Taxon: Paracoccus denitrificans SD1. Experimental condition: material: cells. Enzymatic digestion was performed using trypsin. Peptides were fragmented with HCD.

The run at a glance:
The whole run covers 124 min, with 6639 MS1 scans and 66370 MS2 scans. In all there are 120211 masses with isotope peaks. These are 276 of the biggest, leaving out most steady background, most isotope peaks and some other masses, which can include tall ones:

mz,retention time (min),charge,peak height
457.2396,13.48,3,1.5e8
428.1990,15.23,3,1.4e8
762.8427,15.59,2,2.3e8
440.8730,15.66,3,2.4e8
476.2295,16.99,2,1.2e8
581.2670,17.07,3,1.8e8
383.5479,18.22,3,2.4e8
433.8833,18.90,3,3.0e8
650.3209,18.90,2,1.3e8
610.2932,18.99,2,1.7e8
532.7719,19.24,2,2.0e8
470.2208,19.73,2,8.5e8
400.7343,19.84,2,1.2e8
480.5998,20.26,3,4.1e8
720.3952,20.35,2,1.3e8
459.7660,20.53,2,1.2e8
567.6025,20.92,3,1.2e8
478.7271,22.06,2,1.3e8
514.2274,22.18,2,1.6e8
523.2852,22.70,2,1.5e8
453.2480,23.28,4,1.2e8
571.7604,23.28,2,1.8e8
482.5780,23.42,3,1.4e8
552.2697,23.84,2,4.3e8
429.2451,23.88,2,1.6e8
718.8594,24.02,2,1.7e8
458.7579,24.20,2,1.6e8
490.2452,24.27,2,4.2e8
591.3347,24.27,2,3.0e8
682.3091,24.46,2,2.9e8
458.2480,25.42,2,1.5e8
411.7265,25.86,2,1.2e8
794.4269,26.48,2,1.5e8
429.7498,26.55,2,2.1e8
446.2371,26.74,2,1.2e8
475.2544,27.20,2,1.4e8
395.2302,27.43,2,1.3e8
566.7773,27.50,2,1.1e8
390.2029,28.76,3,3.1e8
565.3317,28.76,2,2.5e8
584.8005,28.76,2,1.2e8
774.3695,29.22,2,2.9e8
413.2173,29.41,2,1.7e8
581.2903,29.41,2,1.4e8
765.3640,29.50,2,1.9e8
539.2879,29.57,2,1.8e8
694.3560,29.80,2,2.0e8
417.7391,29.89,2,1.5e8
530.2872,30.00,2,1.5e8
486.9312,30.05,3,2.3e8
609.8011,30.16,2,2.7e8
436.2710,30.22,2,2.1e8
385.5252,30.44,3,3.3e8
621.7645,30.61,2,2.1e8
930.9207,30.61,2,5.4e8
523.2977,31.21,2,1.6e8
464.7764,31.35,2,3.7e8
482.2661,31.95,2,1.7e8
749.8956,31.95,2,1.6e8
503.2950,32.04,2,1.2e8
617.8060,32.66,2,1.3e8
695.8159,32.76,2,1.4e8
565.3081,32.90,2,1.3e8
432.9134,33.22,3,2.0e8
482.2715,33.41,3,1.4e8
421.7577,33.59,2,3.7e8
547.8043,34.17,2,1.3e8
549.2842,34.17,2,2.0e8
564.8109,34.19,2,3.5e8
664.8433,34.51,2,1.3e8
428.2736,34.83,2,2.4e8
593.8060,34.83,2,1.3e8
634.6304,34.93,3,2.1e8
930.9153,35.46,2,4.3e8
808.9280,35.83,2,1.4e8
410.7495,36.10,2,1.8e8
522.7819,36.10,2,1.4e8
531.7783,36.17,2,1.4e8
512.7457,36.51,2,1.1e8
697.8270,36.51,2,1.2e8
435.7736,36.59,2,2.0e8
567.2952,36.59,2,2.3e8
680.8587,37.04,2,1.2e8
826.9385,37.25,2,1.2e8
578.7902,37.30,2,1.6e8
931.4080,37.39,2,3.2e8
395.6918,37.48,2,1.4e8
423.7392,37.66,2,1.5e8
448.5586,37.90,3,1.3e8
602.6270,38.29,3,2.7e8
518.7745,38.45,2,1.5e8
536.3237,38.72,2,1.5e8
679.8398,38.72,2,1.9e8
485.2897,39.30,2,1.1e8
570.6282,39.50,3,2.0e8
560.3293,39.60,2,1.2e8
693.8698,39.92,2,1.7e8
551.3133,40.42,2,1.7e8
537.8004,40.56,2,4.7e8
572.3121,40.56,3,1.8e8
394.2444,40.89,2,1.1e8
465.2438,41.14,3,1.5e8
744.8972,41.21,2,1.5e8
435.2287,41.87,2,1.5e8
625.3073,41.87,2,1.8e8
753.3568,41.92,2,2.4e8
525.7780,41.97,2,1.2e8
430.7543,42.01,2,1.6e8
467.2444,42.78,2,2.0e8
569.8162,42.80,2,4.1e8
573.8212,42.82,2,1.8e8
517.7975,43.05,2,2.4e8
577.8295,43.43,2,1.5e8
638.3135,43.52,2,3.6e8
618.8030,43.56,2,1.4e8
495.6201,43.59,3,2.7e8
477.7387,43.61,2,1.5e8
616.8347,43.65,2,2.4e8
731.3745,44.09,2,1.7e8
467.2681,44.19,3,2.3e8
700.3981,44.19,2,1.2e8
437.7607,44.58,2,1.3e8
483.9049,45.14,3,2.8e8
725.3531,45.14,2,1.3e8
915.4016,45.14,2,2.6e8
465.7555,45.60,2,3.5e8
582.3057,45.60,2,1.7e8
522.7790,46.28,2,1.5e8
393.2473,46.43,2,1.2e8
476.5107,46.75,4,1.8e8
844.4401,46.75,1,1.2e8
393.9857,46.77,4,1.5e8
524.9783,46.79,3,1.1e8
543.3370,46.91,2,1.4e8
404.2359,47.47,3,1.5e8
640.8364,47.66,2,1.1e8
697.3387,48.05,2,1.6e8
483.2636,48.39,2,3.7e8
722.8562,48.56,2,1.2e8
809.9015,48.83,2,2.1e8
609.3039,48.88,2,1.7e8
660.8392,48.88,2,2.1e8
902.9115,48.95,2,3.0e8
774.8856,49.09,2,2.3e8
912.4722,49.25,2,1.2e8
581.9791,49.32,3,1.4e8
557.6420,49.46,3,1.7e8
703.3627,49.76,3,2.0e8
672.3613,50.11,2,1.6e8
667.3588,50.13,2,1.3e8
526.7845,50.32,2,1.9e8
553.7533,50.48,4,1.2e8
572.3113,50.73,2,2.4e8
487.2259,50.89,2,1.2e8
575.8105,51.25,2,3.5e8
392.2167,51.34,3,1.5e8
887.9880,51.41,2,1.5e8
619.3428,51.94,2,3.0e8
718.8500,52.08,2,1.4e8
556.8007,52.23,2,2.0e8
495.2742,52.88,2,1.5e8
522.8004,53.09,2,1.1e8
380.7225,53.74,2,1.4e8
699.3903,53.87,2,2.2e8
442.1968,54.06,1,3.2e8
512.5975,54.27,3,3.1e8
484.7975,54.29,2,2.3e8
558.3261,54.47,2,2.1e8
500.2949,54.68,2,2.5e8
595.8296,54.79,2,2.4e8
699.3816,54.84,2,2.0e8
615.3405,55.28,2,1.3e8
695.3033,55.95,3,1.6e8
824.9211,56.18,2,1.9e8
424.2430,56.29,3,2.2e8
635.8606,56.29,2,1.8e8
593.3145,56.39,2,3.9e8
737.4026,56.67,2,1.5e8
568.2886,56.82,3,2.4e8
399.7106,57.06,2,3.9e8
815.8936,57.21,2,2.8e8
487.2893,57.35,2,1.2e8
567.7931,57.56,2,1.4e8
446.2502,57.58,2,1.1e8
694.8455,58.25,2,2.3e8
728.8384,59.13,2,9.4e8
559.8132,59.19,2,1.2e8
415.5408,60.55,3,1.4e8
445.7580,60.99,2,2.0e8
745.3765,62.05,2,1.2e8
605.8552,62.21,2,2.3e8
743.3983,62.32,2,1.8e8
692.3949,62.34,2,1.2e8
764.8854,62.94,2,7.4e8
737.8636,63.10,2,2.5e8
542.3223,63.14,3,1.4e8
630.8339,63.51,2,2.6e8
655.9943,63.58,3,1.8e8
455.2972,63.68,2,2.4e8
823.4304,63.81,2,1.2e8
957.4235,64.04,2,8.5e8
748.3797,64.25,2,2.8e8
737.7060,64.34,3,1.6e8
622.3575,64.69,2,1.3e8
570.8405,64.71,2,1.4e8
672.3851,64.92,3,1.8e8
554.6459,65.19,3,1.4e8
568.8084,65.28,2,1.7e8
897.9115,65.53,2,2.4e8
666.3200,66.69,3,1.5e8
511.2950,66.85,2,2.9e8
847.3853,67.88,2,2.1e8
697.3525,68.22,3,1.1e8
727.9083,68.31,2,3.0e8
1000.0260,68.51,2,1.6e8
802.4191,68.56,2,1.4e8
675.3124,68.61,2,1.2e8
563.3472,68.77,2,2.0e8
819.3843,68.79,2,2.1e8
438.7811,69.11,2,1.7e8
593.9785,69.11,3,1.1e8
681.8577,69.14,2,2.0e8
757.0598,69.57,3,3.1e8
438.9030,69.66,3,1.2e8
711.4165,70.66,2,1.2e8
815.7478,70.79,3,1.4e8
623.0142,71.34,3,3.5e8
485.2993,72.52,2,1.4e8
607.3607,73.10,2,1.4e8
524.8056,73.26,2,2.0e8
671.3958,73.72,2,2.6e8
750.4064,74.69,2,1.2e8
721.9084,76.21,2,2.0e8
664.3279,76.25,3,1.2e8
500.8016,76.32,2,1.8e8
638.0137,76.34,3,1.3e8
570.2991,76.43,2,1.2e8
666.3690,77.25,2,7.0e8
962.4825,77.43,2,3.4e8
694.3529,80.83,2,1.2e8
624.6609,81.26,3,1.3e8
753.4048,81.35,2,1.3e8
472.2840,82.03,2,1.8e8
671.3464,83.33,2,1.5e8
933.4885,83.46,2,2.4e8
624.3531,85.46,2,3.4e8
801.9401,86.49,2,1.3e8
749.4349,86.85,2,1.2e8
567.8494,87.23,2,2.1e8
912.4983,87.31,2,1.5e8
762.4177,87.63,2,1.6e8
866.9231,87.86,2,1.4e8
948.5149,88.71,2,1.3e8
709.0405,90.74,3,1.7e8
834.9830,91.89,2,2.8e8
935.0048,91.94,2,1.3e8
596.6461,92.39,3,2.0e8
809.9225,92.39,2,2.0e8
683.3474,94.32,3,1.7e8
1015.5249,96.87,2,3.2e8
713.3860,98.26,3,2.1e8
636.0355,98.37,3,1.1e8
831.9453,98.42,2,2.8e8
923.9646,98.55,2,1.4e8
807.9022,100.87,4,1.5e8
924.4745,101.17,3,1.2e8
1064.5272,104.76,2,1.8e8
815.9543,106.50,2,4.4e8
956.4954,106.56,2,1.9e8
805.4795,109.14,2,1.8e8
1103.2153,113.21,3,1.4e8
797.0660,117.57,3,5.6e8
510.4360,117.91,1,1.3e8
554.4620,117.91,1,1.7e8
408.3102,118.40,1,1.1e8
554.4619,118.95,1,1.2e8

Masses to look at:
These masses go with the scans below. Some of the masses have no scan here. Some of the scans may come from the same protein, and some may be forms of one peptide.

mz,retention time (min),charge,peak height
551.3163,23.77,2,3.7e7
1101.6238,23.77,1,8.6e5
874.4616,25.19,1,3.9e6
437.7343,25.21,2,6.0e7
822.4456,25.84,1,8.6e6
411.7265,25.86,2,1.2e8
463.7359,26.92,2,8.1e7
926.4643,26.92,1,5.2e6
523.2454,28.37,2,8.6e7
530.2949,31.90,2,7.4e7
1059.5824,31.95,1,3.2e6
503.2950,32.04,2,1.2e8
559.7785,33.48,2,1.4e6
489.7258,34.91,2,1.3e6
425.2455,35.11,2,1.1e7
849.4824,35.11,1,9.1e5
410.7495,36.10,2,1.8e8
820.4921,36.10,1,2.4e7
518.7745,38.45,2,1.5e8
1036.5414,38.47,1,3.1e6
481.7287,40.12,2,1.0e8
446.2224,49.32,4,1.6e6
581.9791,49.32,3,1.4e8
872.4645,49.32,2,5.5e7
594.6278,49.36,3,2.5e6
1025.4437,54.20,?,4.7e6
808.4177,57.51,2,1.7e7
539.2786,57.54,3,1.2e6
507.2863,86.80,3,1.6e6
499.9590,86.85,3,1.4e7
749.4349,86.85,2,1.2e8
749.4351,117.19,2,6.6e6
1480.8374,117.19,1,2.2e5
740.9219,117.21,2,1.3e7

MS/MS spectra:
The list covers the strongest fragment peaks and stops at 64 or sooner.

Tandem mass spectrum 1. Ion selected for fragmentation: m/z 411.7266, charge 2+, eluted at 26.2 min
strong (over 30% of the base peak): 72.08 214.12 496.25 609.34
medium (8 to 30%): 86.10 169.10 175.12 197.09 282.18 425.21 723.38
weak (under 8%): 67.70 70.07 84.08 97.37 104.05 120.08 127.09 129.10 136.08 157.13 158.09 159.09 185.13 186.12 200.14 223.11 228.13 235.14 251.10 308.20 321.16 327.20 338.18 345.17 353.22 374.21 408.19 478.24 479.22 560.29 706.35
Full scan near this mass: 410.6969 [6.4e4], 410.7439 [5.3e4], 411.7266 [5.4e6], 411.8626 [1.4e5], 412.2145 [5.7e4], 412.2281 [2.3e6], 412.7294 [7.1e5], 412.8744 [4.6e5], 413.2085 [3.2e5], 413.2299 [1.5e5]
Fragment ions: 175.12 y1 +R; 338.18 y2 +Y; 425.21 y3 +S; 496.25 y4 +A; 609.34 y5 +I; 723.38 y6 +N; 214.12 b2 +VN; 327.20 b3 +I; 158.09 y1-NH3; 321.16 y2-NH3; 408.19 y3-NH3; 478.24 y4-H2O; 479.22 y4-NH3; 706.35 y6-NH3; 197.09 b2-NH3; 186.12 a2; 157.13 IA-CO internal; 185.13 IA internal; 200.14 NI-CO internal; 223.11 SY-CO internal; 228.13 NI internal; 251.10 SY internal; 72.08 immonium V; 86.10 immonium L/I; 136.08 immonium Y
Top candidate: VNIASYR - very high

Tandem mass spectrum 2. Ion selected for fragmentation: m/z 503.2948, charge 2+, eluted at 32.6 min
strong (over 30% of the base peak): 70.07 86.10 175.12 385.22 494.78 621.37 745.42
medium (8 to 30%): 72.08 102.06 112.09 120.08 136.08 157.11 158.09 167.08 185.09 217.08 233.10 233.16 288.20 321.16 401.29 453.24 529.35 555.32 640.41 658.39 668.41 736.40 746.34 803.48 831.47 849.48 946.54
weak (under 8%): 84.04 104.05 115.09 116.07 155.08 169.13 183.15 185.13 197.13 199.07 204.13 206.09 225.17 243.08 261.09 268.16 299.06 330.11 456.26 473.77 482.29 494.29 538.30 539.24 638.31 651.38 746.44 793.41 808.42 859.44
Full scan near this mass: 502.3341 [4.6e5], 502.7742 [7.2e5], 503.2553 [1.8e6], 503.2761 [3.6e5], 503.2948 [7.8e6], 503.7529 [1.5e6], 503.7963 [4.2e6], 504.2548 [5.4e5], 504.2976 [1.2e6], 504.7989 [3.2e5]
Fragment ions: 175.12 y1 +R; 621.37 y5; 736.40 y6 +D; 849.48 y7 +L; 385.22 b3 +RLD; 456.26 b4 +A; 555.32 b5 +V; 668.41 b6 +I; 831.47 b7 +Y; 157.11 y1-H2O; 158.09 y1-NH3; 321.16 y2-NH3; 538.30 b5-NH3; 651.38 b6-NH3; 640.41 a6; 803.48 a7; 494.29 p-H2O^2+; 494.78 p-NH3^2+; 72.08 immonium V; 86.10 immonium L/I; 112.09 immonium R-NH3; 136.08 immonium Y
Top candidate: RLDAVIYR - very high

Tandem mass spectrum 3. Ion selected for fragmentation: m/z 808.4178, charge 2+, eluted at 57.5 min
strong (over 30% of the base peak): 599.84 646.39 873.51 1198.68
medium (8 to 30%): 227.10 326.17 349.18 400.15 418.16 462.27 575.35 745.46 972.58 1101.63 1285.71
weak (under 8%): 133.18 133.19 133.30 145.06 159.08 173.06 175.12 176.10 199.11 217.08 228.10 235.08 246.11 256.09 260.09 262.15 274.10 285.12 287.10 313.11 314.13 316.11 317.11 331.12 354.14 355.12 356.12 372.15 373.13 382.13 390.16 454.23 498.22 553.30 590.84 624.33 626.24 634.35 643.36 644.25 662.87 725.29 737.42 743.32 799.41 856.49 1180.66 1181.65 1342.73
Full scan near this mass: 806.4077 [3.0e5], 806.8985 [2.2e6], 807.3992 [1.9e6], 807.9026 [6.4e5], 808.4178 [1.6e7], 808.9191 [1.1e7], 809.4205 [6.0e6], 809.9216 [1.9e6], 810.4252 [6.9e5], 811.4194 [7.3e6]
Fragment ions: 175.12 y1 +R; 262.15 y2 +S; 349.18 y3 +S; 462.27 y4 +L; 575.35 y5 +I; 646.39 y6 +A; 745.46 y7 +V; 873.51 y8 +Q; 972.58 y9 +V; 1101.63 y10 +E; 1198.68 y11 +P; 599.84 y11^2+; 1285.71 y12 +S; 643.36 y12^2+; 1342.73 y13 +G; 173.06 b2 +GD; 274.10 b3 +T; 331.12 b4 +G; 418.16 b5 +S; 644.25 b7 +PE; 743.32 b8 +V; 856.49 y8-NH3; 1180.66 y11-H2O; 1181.65 y11-NH3; 590.84 y11-H2O^2+; 634.35 y12-H2O^2+; 662.87 y13-H2O^2+; 256.09 b3-H2O; 313.11 b4-H2O; 400.15 b5-H2O; 626.24 b7-H2O; 145.06 a2; 246.11 a3; 390.16 a5; 799.41 p-H2O^2+; 159.08 TG internal; 199.11 PE-CO internal; 217.08 DT internal; 227.10 PE internal; 314.13 SPE internal; 326.17 PEV internal; 454.23 PEVQ internal; 553.30 PEVQV internal; 624.33 PEVQVA internal
Top candidate: GDTGSPEVQVAILSSR - very high

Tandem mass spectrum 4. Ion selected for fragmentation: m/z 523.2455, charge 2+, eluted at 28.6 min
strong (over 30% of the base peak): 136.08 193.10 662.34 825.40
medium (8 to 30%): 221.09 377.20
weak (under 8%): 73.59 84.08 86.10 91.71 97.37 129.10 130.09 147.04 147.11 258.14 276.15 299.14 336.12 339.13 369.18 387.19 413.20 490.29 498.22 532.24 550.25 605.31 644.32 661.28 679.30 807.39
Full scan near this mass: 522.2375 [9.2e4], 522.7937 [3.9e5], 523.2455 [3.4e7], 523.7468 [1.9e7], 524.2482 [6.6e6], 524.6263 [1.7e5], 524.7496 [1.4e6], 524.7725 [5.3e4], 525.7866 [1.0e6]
Fragment ions: 147.11 y1 +K; 276.15 y2 +E; 377.20 y3 +T; 490.29 y4 +L; 605.31 y5 +D; 662.34 y6 +G; 825.40 y7 +Y; 413.20 y7^2+; 221.09 b2 +GY; 129.10 y1-H2O; 130.09 y1-NH3; 258.14 y2-H2O; 644.32 y6-H2O; 807.39 y7-H2O; 193.10 a2; 336.12 YGD internal; 387.19 GDLT internal; 84.08 immonium K-NH3; 86.10 immonium L/I; 136.08 immonium Y
Top candidate: GYYGDLTEK - very high

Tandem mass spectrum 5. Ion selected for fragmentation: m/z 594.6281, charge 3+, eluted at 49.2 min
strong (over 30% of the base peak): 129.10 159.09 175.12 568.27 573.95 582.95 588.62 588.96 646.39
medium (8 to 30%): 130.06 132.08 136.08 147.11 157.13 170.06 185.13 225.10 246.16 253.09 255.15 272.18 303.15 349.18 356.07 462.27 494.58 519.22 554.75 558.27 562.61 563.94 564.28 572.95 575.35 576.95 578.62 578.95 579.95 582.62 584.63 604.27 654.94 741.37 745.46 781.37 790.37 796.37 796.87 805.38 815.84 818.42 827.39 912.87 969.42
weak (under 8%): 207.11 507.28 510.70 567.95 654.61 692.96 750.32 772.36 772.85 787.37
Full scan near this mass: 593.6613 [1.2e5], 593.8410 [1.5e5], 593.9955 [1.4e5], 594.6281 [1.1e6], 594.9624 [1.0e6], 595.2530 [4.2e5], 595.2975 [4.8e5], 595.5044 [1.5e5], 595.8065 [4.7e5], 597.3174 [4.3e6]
Compared with scan 3, the neutral mass is about 166.04 Da heavier. Recurring here: scan 3's y1, y3, y4, y5, y6 and y7.
Fragment ions: 175.12 y1 +R; 349.18 y3 +SS; 462.27 y4 +L; 575.35 y5 +I; 646.39 y6 +A; 745.46 y7 +V; 741.37 y14^2+; 494.58 y14^3+; 827.39 y16^2+ +GD; 519.22 b10^2+; 604.27 b12^2+ +VA; 790.37 y15-NH3^2+; 510.70 b10-NH3^2+; 588.62 p-H2O^3+; 588.96 p-NH3^3+
Top candidate: KGDTGSPEVQVAILSSR plus a calcium ion in place of two protons (+37.947 Da), site not determined - high

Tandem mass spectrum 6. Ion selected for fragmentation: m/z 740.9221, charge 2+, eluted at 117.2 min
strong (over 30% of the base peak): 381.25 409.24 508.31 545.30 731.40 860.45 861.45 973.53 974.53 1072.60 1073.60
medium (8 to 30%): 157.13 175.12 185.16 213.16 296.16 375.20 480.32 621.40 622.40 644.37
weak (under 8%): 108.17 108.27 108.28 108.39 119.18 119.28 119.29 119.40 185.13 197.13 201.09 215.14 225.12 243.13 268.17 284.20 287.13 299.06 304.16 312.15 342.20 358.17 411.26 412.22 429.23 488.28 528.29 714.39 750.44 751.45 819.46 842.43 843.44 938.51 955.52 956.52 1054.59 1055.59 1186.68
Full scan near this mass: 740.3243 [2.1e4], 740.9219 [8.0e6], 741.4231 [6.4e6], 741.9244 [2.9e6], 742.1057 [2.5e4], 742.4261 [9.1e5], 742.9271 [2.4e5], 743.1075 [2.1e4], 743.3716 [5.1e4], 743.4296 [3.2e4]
Fragment ions: 175.12 y1 +R; 304.16 y2 +E; 375.20 y3 +A; 488.28 y4 +L; 545.30 y5 +G; 644.37 y6 +V; 731.40 y7 +S; 860.45 y8 +E; 973.53 y9 +L; 1072.60 y10 +V; 225.12 b2 +(-17.03)-QL; 296.16 b3 +A; 409.24 b4 +I; 508.31 b5 +V; 621.40 b6 +L; 750.44 b7 +E; 287.13 y2-NH3; 358.17 y3-NH3; 842.43 y8-H2O; 955.52 y9-H2O; 1054.59 y10-H2O; 819.46 b8-H2O; 197.13 a2; 268.17 a3; 381.25 a4; 480.32 a5; 157.13 LA-CO internal; 185.13 LA internal; 185.16 IV-CO internal; 201.09 AE internal; 213.16 IV internal; 215.14 LE-CO internal; 243.13 LE internal; 284.20 AIV internal; 342.20 VLE internal; 429.23 VLES internal
Top candidate: (-17.03)-QLAIVLESVGLAER - very high

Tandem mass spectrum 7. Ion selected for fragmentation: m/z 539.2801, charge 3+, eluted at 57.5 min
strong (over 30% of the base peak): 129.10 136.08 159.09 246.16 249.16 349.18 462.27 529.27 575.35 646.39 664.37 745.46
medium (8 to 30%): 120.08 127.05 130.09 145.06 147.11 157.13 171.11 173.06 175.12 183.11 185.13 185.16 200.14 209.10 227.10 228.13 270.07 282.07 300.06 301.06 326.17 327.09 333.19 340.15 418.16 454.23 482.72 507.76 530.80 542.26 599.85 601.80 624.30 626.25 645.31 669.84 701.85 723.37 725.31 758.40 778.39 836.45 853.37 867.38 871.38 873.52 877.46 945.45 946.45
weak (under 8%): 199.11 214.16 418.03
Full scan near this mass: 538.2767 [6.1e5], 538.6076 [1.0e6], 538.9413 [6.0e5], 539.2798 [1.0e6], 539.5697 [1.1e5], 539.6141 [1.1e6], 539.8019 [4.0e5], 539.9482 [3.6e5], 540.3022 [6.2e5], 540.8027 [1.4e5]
Same neutral mass as scan 3, at another charge and at about the same time. Recurring here: scan 3's y1, y3, y4, y5, y6, y7, y8 and y11^2+.
Fragment ions: 175.12 y1 +R; 349.18 y3 +SS; 462.27 y4 +L; 575.35 y5 +I; 646.39 y6 +A; 745.46 y7 +V; 873.52 y8 +Q; 599.85 y11^2+ +PEV; 173.06 b2 +GD; 418.16 b5 +TGS; 871.38 b9; 626.25 b7-H2O; 725.31 b8-H2O; 853.37 b9-H2O; 145.06 a2; 326.17 PEV internal; 454.23 PEVQ internal
Top candidate: GDTGSPEVQVAILSSR - very high

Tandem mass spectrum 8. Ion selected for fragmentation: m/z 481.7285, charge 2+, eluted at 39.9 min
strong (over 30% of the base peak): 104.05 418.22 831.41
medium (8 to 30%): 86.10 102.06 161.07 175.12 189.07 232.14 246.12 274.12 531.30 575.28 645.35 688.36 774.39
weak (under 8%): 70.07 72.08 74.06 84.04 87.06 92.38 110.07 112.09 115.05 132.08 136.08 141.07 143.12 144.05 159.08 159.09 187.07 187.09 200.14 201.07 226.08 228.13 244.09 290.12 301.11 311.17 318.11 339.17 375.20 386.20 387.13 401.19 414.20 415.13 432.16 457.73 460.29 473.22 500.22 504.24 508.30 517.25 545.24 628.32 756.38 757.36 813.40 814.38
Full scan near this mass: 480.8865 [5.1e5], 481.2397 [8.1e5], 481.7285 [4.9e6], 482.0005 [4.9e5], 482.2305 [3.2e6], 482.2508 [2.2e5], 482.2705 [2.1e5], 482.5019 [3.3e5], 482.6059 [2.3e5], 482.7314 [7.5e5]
Fragment ions: 175.12 y1 +R; 232.14 y2 +G; 418.22 y3 +W; 531.30 y4 +I; 645.35 y5 +N; 774.39 y6 +E; 831.41 y7 +G; 189.07 b2 +MG; 318.11 b3 +E; 432.16 b4 +N; 545.24 b5 +I; 401.19 y3-NH3; 628.32 y5-NH3; 756.38 y6-H2O; 757.36 y6-NH3; 813.40 y7-H2O; 814.38 y7-NH3; 415.13 b4-NH3; 161.07 a2; 290.12 a3; 517.25 a5; 473.22 p-NH3^2+; 159.08 GE-CO internal; 187.07 GE internal; 200.14 NI-CO internal; 226.08 EN-H2O internal; 228.13 NI internal; 244.09 EN internal; 301.11 GEN internal; 84.04 immonium E-H2O; 86.10 immonium L/I; 87.06 immonium N; 102.06 immonium E; 104.05 immonium M; 112.09 immonium R-NH3; 159.09 immonium W
Top candidate: MGENIWGR - very high

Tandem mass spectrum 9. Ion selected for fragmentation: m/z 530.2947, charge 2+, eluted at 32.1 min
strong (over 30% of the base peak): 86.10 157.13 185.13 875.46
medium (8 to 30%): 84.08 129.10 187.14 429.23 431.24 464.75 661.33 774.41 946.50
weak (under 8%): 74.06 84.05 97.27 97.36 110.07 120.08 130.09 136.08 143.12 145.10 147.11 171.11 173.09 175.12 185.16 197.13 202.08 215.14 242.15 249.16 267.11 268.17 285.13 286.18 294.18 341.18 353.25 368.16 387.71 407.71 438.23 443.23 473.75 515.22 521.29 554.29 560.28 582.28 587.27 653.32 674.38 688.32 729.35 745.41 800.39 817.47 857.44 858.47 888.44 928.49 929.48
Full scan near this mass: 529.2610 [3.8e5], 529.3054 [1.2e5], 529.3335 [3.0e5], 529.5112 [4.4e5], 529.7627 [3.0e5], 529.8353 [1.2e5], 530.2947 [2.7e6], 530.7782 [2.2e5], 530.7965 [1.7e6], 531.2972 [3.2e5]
Fragment ions: 147.11 y1 +K; 294.18 y2 +F; 431.24 y3 +H; 560.28 y4 +E; 661.33 y5 +T; 774.41 y6 +L; 387.71 y6^2+; 875.46 y7 +T; 438.23 y7^2+; 946.50 y8 +A; 473.75 y8^2+; 185.13 b2 +IA; 286.18 b3 +T; 129.10 y1-H2O; 130.09 y1-NH3; 857.44 y7-H2O; 429.23 y7-H2O^2+; 928.49 y8-H2O; 929.48 y8-NH3; 464.75 y8-H2O^2+; 268.17 b3-H2O; 157.13 a2; 521.29 p-H2O^2+; 145.10 AT-CO internal; 173.09 AT internal; 187.14 TL-CO internal; 197.13 TL-H2O internal; 215.14 TL internal; 267.11 EH internal; 285.13 HF internal; 368.16 TEH internal; 515.22 TEHF internal; 74.06 immonium T; 84.05 immonium E-H2O; 84.08 immonium K-NH3; 86.10 immonium L/I; 110.07 immonium H; 120.08 immonium F
Top candidate: IATLTEHFK - very high

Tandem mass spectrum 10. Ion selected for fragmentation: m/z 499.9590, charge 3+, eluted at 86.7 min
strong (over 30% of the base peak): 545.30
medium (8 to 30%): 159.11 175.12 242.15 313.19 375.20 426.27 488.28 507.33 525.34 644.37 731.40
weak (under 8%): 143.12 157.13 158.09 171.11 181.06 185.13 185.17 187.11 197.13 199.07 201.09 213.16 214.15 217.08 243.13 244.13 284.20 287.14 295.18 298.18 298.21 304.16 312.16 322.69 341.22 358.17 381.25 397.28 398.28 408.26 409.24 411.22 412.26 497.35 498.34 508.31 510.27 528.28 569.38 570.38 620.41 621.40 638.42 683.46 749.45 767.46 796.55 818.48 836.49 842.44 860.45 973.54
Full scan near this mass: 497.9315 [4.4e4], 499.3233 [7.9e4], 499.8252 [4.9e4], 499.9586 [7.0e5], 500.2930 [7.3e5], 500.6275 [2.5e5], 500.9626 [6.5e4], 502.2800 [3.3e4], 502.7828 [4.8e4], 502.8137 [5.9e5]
Compared with scan 6, this peptide measures about 17.03 Da heavier. Shared peaks include scan 6's y2, y3, y4, y5, y6, y7, y8 and y9. Shifted by that mass: that scan's b2 to 242.15, b3 to 313.19, b4 to 426.27, b5 to 525.34, b6 to 638.42.
Fragment ions: 175.12 y1 +R; 304.16 y2 +E; 375.20 y3 +A; 488.28 y4 +L; 545.30 y5 +G; 644.37 y6 +V; 322.69 y6^2+; 731.40 y7 +S; 860.45 y8 +E; 973.54 y9 +L; 242.15 b2 +QL; 313.19 b3 +A; 426.27 b4 +I; 525.34 b5 +V; 638.42 b6 +L; 767.46 b7 +E; 158.09 y1-NH3; 287.14 y2-NH3; 358.17 y3-NH3; 528.28 y5-NH3; 842.44 y8-H2O; 295.18 b3-H2O; 408.26 b4-H2O; 409.24 b4-NH3; 507.33 b5-H2O; 508.31 b5-NH3; 620.41 b6-H2O; 749.45 b7-H2O; 836.49 b8-H2O; 214.15 a2; 398.28 a4; 497.35 a5; 143.12 GL-CO internal; 157.13 LA-CO internal; 159.11 SV-CO internal; 171.11 GL internal; 185.13 LA internal; 185.17 IV-CO internal; 187.11 SV internal; 199.07 ES-H2O internal; 201.09 AE internal; 213.16 IV internal; 217.08 ES internal; 243.13 LE internal; 244.13 SVG internal; 284.20 AIV internal; 298.21 LAI internal; 341.22 VGLA internal; 397.28 LAIV internal
Top candidate: QLAIVLESVGLAER - very high

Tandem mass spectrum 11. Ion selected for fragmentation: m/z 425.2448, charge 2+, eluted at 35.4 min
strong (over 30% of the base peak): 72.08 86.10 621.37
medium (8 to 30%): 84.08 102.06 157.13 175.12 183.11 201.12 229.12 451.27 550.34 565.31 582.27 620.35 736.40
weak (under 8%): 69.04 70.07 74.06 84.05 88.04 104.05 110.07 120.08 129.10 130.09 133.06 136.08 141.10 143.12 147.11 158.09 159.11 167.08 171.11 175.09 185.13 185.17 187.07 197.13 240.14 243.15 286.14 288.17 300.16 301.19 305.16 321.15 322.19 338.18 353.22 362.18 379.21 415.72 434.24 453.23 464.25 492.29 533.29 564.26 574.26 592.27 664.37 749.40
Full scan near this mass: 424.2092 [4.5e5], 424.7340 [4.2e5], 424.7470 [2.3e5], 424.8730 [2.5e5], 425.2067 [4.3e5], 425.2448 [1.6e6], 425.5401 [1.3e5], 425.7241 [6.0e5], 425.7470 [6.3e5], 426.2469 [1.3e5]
Relative to scan 2, this peptide measures about 156.10 Da lighter. The peaks in common include scan 2's y1, y5 and y6. Shifted by that mass: that scan's b3 to 229.12 (b2 here), b4 to 300.16 (b3 here).
Fragment ions: 175.12 y1 +R; 338.18 y2 +Y; 451.27 y3 +I; 550.34 y4 +V; 621.37 y5 +A; 736.40 y6 +D; 229.12 b2 +LD; 300.16 b3 +A; 158.09 y1-NH3; 321.15 y2-NH3; 434.24 y3-NH3; 201.12 a2; 143.12 AV-CO internal; 171.11 AV internal; 187.07 DA internal; 72.08 immonium V; 86.10 immonium L/I; 88.04 immonium D; 136.08 immonium Y
Top candidate: LDAVIYR - very high
Another precursor seems to contribute: VEGAIFGR (2+, m/z 424.73): 286.14 b3; 379.21 y3; 492.29 y4; 620.35 y6; 749.40 y7

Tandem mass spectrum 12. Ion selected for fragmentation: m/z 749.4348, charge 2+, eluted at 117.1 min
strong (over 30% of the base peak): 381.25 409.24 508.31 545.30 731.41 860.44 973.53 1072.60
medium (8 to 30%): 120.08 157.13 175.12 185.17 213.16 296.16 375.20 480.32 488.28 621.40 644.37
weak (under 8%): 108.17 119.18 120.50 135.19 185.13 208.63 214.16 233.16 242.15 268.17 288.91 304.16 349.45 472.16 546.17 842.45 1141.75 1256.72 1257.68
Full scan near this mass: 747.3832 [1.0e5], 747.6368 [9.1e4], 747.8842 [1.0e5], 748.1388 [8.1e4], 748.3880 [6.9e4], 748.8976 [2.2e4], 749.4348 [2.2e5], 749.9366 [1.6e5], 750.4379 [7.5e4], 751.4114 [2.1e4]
Same neutral mass as scan 10, at another charge, but 30 min later. The peaks in common include scan 10's y2, y3, y4, y5, y6, y7, y8 and y9.
Fragment ions: 175.12 y1 +R; 304.16 y2 +E; 375.20 y3 +A; 488.28 y4 +L; 545.30 y5 +G; 644.37 y6 +V; 731.41 y7 +S; 860.44 y8 +E; 973.53 y9 +L; 1072.60 y10 +V; 1256.72 y12 +AI; 242.15 b2 +QL; 296.16 b3-NH3; 409.24 b4-NH3; 508.31 b5-NH3; 621.40 b6-NH3; 214.16 a2; 157.13 LA-CO internal; 185.13 LA internal; 185.17 IV-CO internal; 213.16 IV internal
Top candidate: QLAIVLESVGLAER - very high

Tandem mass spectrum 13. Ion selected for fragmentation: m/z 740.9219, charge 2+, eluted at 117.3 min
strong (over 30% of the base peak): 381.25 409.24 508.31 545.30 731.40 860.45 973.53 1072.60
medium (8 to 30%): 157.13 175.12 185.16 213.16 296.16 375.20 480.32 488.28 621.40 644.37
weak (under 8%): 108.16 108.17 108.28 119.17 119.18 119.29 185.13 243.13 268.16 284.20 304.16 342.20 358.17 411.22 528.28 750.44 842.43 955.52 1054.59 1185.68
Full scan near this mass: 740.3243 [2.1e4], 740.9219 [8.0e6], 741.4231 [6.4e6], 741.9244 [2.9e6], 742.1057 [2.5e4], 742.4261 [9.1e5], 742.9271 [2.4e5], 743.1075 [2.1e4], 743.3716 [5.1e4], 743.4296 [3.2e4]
Same precursor as scan 6 and at about the same time. Recurring here: scan 6's y3, y4, y5, y6, y7, y8, y9 and y10.
Fragment ions: 175.12 y1 +R; 304.16 y2 +E; 375.20 y3 +A; 488.28 y4 +L; 545.30 y5 +G; 644.37 y6 +V; 731.40 y7 +S; 860.45 y8 +E; 973.53 y9 +L; 1072.60 y10 +V; 1185.68 y11 +I; 296.16 b3 +(-17.03)-QLA; 409.24 b4 +I; 508.31 b5 +V; 621.40 b6 +L; 750.44 b7 +E; 358.17 y3-NH3; 842.43 y8-H2O; 955.52 y9-H2O; 1054.59 y10-H2O; 268.16 a3; 381.25 a4; 480.32 a5; 157.13 LA-CO internal; 185.13 LA internal; 185.16 IV-CO internal; 213.16 IV internal; 243.13 LE internal; 284.20 AIV internal; 342.20 VLE internal
Top candidate: (-17.03)-QLAIVLESVGLAER - very high

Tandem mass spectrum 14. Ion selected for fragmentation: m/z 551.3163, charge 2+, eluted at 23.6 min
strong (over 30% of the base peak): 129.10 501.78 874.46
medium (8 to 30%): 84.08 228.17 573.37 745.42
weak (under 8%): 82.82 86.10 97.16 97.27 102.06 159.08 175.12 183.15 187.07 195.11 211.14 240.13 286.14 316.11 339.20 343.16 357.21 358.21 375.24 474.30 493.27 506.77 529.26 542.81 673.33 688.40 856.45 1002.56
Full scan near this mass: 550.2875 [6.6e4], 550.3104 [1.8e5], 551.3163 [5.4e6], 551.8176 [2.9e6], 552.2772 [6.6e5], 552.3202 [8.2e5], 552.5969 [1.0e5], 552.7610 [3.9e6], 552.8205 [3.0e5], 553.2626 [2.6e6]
Fragment ions: 175.12 y1 +R; 375.24 y3 +SI; 474.30 y4 +V; 573.37 y5 +V; 688.40 y6 +D; 745.42 y7 +G; 874.46 y8 +E; 1002.56 y9 +K; 501.78 y9^2+; 228.17 b2 +VK; 357.21 b3 +E; 529.26 b5 +GD; 358.21 y3-NH3; 856.45 y8-H2O; 493.27 y9-NH3^2+; 211.14 b2-NH3; 339.20 b3-H2O; 159.08 EG-CO internal; 187.07 EG internal; 84.08 immonium K-NH3; 86.10 immonium L/I; 102.06 immonium E
Top candidate: VKEGDVVSIR - very high

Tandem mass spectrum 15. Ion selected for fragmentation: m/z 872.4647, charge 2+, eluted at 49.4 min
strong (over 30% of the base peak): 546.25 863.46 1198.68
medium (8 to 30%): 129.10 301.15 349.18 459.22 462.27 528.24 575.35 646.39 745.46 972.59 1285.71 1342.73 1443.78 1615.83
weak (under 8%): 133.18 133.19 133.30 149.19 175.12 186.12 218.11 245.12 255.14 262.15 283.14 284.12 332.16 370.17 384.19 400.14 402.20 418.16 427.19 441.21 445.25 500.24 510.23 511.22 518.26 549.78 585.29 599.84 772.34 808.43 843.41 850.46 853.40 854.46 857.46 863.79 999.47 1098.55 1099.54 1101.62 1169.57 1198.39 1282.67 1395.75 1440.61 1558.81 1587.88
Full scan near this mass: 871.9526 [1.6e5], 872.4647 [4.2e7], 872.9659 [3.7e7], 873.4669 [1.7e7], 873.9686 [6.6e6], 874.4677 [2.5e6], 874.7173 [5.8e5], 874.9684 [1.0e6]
Compared with scan 5, the neutral mass is about 37.95 Da lighter. Shared peaks include scan 5's y1, y3, y4, y5, y6 and y7. Shifted by that mass, divided by the ion's charge: scan 5's b10^2+ to 500.24, b12^2+ to 585.29, y16^2+ to 808.43.
Fragment ions: 175.12 y1 +R; 262.15 y2 +S; 349.18 y3 +S; 462.27 y4 +L; 575.35 y5 +I; 646.39 y6 +A; 745.46 y7 +V; 972.59 y9 +VQ; 1101.62 y10 +E; 1198.68 y11 +P; 599.84 y11^2+; 1285.71 y12 +S; 1342.73 y13 +G; 1443.78 y14 +T; 1558.81 y15 +D; 1615.83 y16 +G; 808.43 y16^2+; 186.12 b2 +KG; 301.15 b3 +D; 402.20 b4 +T; 459.22 b5 +G; 546.25 b6 +S; 772.34 b8 +PE; 999.47 b10 +VQ; 500.24 b10^2+; 1098.55 b11 +V; 549.78 b11^2+; 1169.57 b12 +A; 585.29 b12^2+; 1282.67 b13 +I; 1395.75 b14 +L; 245.12 y2-NH3; 332.16 y3-NH3; 283.14 b3-H2O; 284.12 b3-NH3; 384.19 b4-H2O; 441.21 b5-H2O; 528.24 b6-H2O; 853.40 b9-H2O; 518.26 a6; 863.46 p-H2O^2+
Top candidate: KGDTGSPEVQVAILSSR - very high

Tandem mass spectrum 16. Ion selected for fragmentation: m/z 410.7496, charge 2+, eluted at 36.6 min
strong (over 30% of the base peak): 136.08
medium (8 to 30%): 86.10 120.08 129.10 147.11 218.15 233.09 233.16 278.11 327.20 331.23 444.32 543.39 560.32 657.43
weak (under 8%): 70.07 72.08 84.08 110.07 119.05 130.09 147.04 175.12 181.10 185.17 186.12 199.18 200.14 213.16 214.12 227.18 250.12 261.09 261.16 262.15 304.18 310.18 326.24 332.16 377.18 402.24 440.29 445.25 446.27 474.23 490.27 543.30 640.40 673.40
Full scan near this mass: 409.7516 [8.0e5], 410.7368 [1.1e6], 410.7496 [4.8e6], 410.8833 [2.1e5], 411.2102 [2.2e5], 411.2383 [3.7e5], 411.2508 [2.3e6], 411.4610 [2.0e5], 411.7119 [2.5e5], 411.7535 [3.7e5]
Fragment ions: 147.11 y1 +K; 218.15 y2 +A; 331.23 y3 +I; 444.32 y4 +L; 543.39 y5 +V; 657.43 y6 +N; 278.11 b2 +YN; 377.18 b3 +V; 129.10 y1-H2O; 130.09 y1-NH3; 200.14 y2-H2O; 640.40 y6-NH3; 261.09 b2-NH3; 250.12 a2; 402.24 p-NH3^2+; 185.17 VL-CO internal; 186.12 NV-CO internal; 199.18 LI-CO internal; 213.16 VL internal; 214.12 NV internal; 227.18 LI internal; 326.24 VLI internal; 327.20 NVL internal; 440.29 NVLI internal; 72.08 immonium V; 84.08 immonium K-NH3; 86.10 immonium L/I; 136.08 immonium Y
Top candidate: YNVLIAK - very high

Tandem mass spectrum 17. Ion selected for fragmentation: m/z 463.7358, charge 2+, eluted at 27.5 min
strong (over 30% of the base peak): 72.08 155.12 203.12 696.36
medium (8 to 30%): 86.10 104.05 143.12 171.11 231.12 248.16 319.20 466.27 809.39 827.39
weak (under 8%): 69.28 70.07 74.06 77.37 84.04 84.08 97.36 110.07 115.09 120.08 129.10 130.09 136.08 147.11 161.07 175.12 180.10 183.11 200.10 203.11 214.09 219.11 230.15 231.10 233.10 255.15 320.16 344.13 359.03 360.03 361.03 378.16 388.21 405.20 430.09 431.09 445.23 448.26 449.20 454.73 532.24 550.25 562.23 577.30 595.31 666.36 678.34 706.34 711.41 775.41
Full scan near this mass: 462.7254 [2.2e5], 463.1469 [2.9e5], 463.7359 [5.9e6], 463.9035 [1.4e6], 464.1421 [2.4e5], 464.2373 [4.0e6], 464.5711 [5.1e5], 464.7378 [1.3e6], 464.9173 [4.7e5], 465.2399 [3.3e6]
Fragment ions: 147.11 y1 +K; 248.16 y2 +T; 319.20 y3 +A; 466.27 y4 +F; 595.31 y5 +E; 696.36 y6 +T; 827.39 y7 +M; 231.12 b2 +VM; 129.10 y1-H2O; 130.09 y1-NH3; 230.15 y2-H2O; 448.26 y4-H2O; 577.30 y5-H2O; 678.34 y6-H2O; 809.39 y7-H2O; 405.20 y7-H2O^2+; 203.12 a2; 454.73 p-H2O^2+; 219.11 FA internal; 231.10 TE internal; 233.10 MT internal; 320.16 FAT internal; 378.16 TEF internal; 449.20 TEFA internal; 72.08 immonium V; 74.06 immonium T; 84.04 immonium E-H2O; 84.08 immonium K-NH3; 104.05 immonium M; 120.08 immonium F
Top candidate: VMTEFATK - very high

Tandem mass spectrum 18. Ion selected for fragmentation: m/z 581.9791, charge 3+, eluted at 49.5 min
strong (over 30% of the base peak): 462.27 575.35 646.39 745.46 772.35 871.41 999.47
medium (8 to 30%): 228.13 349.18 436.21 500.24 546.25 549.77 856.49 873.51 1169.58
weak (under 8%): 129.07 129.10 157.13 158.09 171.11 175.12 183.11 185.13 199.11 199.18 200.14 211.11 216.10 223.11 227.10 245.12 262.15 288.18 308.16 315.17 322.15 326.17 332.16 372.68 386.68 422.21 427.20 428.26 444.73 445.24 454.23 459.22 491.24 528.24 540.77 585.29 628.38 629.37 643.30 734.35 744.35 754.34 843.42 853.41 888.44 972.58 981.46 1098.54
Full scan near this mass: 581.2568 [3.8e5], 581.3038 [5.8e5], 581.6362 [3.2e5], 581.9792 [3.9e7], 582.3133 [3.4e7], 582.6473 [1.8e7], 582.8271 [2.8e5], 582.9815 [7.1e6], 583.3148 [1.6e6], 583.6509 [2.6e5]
The same neutral mass as scan 15, in a different charge state and at about the same time. Shared peaks include scan 15's y1, y2, y3, y4, y5, y6, y7 and y9.
Fragment ions: 175.12 y1 +R; 262.15 y2 +S; 349.18 y3 +S; 462.27 y4 +L; 575.35 y5 +I; 288.18 y5^2+; 646.39 y6 +A; 745.46 y7 +V; 873.51 y8 +Q; 972.58 y9 +V; 459.22 b5; 546.25 b6 +S; 643.30 b7 +P; 322.15 b7^2+; 772.35 b8 +E; 386.68 b8^2+; 871.41 b9 +V; 436.21 b9^2+; 999.47 b10 +Q; 500.24 b10^2+; 1098.54 b11 +V; 549.77 b11^2+; 1169.58 b12 +A; 585.29 b12^2+; 158.09 y1-NH3; 245.12 y2-NH3; 332.16 y3-NH3; 445.24 y4-NH3; 856.49 y8-NH3; 428.26 y8-H2O^2+; 528.24 b6-H2O; 754.34 b8-H2O; 853.41 b9-H2O; 427.20 b9-H2O^2+; 981.46 b10-H2O; 491.24 b10-H2O^2+; 540.77 b11-H2O^2+; 744.35 a8; 843.42 a9; 157.13 AI-CO internal; 171.11 VA internal; 185.13 AI internal; 199.11 PE-CO internal; 200.14 VQ-CO internal; 227.10 PE internal; 228.13 VQ internal; 308.16 PEV-H2O internal; 326.17 PEV internal; 454.23 PEVQ internal
Top candidate: KGDTGSPEVQVAILSSR - very high

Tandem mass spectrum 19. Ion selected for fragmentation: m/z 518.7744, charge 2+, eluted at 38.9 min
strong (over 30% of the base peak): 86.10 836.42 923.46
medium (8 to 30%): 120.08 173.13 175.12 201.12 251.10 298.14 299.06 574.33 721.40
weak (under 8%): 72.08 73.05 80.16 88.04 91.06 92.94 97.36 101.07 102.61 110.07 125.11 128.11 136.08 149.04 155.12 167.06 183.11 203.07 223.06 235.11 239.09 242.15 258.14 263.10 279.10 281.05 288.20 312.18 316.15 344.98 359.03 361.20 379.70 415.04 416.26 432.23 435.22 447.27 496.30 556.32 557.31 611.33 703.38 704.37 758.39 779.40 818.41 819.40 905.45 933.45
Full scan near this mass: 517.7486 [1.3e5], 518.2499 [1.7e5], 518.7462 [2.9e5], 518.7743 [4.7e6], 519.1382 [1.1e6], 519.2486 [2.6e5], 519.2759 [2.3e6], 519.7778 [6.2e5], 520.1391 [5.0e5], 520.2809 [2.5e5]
Fragment ions: 175.12 y1 +R; 288.20 y2 +L; 416.26 y3 +Q; 574.33 y5 +GT; 721.40 y6 +F; 361.20 y6^2+; 836.42 y7 +D; 923.46 y8 +S; 201.12 b2 +LS; 316.15 b3 +D; 556.32 y5-H2O; 704.37 y6-NH3; 818.41 y7-H2O; 819.40 y7-NH3; 905.45 y8-H2O; 183.11 b2-H2O; 298.14 b3-H2O; 173.13 a2; 203.07 SD internal; 235.11 DF-CO internal; 242.15 QL internal; 263.10 DF internal; 86.10 immonium L/I; 88.04 immonium D; 101.07 immonium Q; 120.08 immonium F
Top candidate: LSDFGTQLR - very high

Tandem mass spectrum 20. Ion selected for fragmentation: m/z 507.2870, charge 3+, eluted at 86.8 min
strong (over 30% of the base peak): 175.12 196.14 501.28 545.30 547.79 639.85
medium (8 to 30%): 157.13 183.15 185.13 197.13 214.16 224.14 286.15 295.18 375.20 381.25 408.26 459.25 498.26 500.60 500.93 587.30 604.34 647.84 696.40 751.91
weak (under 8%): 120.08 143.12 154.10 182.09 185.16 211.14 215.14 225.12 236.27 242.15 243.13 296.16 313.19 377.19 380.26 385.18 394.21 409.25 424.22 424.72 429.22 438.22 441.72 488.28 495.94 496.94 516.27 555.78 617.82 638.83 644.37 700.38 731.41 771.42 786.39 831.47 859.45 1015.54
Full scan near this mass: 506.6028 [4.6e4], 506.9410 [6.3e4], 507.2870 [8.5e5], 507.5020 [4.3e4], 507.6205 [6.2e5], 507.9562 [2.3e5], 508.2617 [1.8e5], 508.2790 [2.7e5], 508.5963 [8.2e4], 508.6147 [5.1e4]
Compared with scan 10, the neutral mass is about 21.98 Da heavier. Recurring here: that scan's b2, b3, y1, y3, y4, y5, y6 and y7.
Fragment ions: 175.12 y1 +R; 375.20 y3 +AE; 488.28 y4 +L; 545.30 y5 +G; 644.37 y6 +V; 731.41 y7 +S; 441.72 y8^2+ +E(+21.98); 498.26 y9^2+ +L; 547.79 y10^2+ +V; 604.34 y11^2+ +I; 639.85 y12^2+ +A; 696.40 y13^2+ +L; 242.15 b2 +QL; 313.19 b3 +A; 286.15 y2-H2O; 224.14 b2-H2O; 225.12 b2-NH3; 295.18 b3-H2O; 296.16 b3-NH3; 408.26 b4-H2O; 409.25 b4-NH3; 859.45 b8-NH3; 1015.54 b10-NH3; 214.16 a2; 501.28 p-H2O^3+; 157.13 LA-CO internal; 185.13 LA internal
Top candidate: QLAIVLESVGLAER with a sodium ion in place of a proton (+21.982 Da); the site is not settled - high

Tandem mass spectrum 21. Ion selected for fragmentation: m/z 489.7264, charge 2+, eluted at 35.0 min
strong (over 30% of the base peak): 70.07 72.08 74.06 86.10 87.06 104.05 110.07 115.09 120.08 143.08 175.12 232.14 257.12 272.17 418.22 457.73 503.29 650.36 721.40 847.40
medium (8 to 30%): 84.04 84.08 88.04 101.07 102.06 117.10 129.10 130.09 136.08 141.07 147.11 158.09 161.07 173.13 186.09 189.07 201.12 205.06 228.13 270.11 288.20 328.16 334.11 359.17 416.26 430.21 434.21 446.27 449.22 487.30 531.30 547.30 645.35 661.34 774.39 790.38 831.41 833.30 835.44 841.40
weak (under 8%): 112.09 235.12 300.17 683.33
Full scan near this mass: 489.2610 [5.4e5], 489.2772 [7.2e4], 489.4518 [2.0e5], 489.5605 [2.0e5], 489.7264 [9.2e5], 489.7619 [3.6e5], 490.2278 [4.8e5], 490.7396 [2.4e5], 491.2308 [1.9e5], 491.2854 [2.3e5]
Relative to scan 8, this peptide measures about 16.00 Da heavier. Shared peaks include that scan's y1, y2, y3, y4, y5, y6 and y7. Shifted by that mass: scan 8's b2 to 205.06, b3 to 334.11.
Fragment ions: 175.12 y1 +R; 232.14 y2 +G; 418.22 y3 +W; 531.30 y4 +I; 645.35 y5 +N; 774.39 y6 +E; 831.41 y7 +G; 205.06 b2 +M(+15.99)G; 334.11 b3 +E; 158.09 y1-NH3; 141.07 b2-CH4SO; 270.11 b3-CH4SO; 457.73 p-CH4SO^2+; 84.04 immonium E-H2O; 86.10 immonium L/I; 87.06 immonium N; 102.06 immonium E; 104.05 immonium M; 112.09 immonium R-NH3
Top candidate: M(+15.99)GENIWGR - very high
Another precursor seems to contribute: AANAFGSLAR (2+, m/z 489.26): 143.08 b2; 257.12 b3; 328.16 b4; 446.27 y4; 503.29 y5; 650.36 y6; 721.40 y7; 835.44 y8

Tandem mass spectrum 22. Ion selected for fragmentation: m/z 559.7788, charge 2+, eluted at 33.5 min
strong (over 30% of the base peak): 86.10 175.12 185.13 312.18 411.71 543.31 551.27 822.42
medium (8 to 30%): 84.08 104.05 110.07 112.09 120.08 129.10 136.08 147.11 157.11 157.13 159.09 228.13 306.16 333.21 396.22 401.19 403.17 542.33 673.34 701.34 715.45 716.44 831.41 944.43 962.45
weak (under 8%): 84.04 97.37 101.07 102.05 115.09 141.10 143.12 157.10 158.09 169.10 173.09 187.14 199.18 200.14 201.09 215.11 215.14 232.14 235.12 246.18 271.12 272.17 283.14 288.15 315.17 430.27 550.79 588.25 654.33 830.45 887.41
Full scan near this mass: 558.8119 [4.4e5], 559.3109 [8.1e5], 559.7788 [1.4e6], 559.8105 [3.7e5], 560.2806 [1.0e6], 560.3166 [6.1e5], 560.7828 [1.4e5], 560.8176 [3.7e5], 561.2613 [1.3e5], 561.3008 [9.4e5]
Relative to scan 8, this peptide measures about 156.10 Da heavier. The peaks in common include scan 8's y1, y2 and y7. Shifted by that mass: scan 8's b4 to 588.25 (b5 here), b5 to 701.34 (b6 here).
Fragment ions: 175.12 y1 +R; 232.14 y2 +G; 831.41 y7; 962.45 y8 +M; 288.15 b2 +RM; 588.25 b5 +GEN; 701.34 b6 +I; 887.41 b7 +W; 944.43 b8 +G; 157.11 y1-H2O; 158.09 y1-NH3; 215.11 y2-NH3; 401.19 y3-NH3; 271.12 b2-NH3; 673.34 a6; 551.27 p-NH3^2+; 84.04 immonium E-H2O; 86.10 immonium L/I; 102.05 immonium E; 104.05 immonium M; 112.09 immonium R-NH3; 159.09 immonium W
Top candidate: RMGENIWGR - very high

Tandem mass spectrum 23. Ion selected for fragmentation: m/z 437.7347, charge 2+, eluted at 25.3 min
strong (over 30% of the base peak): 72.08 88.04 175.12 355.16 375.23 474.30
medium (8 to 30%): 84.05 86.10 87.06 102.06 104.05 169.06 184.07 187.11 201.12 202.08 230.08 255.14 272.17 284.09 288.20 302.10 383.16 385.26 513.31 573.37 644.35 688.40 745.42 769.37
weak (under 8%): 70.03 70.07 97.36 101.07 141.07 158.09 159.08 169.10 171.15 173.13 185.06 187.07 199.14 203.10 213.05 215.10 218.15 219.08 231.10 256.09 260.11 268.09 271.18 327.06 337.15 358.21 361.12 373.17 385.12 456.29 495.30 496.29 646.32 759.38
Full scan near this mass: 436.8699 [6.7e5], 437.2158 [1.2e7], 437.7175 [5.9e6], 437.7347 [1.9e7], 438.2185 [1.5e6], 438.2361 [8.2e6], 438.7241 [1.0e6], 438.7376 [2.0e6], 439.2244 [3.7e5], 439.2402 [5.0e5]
Against scan 14, the neutral mass is about 227.16 Da lighter. The peaks in common include that scan's y1, y3, y4, y5, y6 and y7. Moved by the same mass: scan 14's b5 to 302.10 (b3 here).
Fragment ions: 175.12 y1 +R; 288.20 y2 +I; 375.23 y3 +S; 474.30 y4 +V; 573.37 y5 +V; 688.40 y6 +D; 745.42 y7 +G; 187.07 b2 +EG; 302.10 b3 +D; 158.09 y1-NH3; 271.18 y2-NH3; 358.21 y3-NH3; 456.29 y4-H2O; 169.06 b2-H2O; 284.09 b3-H2O; 383.16 b4-H2O; 102.06 a1; 159.08 a2; 169.10 VS-H2O internal; 171.15 VV-CO internal; 173.13 SI-CO internal; 187.11 VS internal; 199.14 VV internal; 201.12 SI internal; 215.10 DV internal; 72.08 immonium V; 84.05 immonium E-H2O; 86.10 immonium L/I; 88.04 immonium D
Top candidate: EGDVVSIR - very high
Another precursor seems to contribute: NDMQIPR (2+, m/z 437.22): 230.08 b2; 272.17 y2; 361.12 b3; 385.26 y3; 513.31 y4; 644.35 y5; 759.38 y6

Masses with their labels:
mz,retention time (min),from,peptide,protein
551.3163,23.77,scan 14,VKEGDVVSIR,rpsD
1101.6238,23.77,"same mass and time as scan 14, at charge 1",VKEGDVVSIR,rpsD
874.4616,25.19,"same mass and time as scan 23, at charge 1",EGDVVSIR,rpsD
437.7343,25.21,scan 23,EGDVVSIR,rpsD
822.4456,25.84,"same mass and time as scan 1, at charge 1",VNIASYR,rpsD
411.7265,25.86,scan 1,VNIASYR,rpsD
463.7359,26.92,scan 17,VMTEFATK,rpsO
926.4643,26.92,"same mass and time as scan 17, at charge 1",VMTEFATK,rpsO
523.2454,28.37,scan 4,GYYGDLTEK,rpsD
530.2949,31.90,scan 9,IATLTEHFK,rpsO
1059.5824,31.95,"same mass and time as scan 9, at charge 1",IATLTEHFK,rpsO
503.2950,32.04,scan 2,RLDAVIYR,rpsD
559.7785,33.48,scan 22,RMGENIWGR,rpsD
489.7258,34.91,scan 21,M(+15.99)GENIWGR,rpsD
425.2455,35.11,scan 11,LDAVIYR,rpsD
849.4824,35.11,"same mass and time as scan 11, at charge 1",LDAVIYR,rpsD
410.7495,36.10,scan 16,YNVLIAK,rpsO
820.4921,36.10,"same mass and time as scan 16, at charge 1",YNVLIAK,rpsO
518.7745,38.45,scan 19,LSDFGTQLR,rpsD
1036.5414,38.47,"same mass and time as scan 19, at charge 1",LSDFGTQLR,rpsD
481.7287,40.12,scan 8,MGENIWGR,rpsD
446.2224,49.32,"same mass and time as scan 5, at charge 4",KGDTGSPEVQVAILSSR + a calcium ion in place of two protons (+37.947 Da) (site open),rpsO
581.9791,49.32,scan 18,KGDTGSPEVQVAILSSR,rpsO
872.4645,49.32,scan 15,KGDTGSPEVQVAILSSR,rpsO
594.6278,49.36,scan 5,"KGDTGSPEVQVAILSSR and a calcium ion in place of two protons (+37.947 Da), position not fixed by the fragments",rpsO
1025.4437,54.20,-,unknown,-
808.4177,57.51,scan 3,GDTGSPEVQVAILSSR,rpsO
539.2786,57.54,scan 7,GDTGSPEVQVAILSSR,rpsO
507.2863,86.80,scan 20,"QLAIVLESVGLAER plus a sodium ion in place of a proton (+21.982 Da), site not determined",rpsD
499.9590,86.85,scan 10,QLAIVLESVGLAER,rpsD
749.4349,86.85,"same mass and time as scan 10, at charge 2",QLAIVLESVGLAER,rpsD
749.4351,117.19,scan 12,QLAIVLESVGLAER,rpsD
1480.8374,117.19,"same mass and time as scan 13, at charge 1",(-17.03)-QLAIVLESVGLAER,rpsD
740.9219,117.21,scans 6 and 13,(-17.03)-QLAIVLESVGLAER,rpsD

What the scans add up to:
- Scans 1, 2, 4, 6, 8, 10, 11, 12, 13, 14, 19, 20, 21, 22 and 23: 10 peptides of Small ribosomal subunit protein uS4 (rpsD, A1BA23). These scans cover residues 14-22, 45-53, 60-68, 95-102, 128-144 and 149-162 of its 206 residues.
- Scans 3, 5, 7, 9, 15, 16, 17 and 18: 5 peptides of Small ribosomal subunit protein uS15 (rpsO, A1B5Q0). These scans cover residues 11-44 and 78-84 of its 89 residues.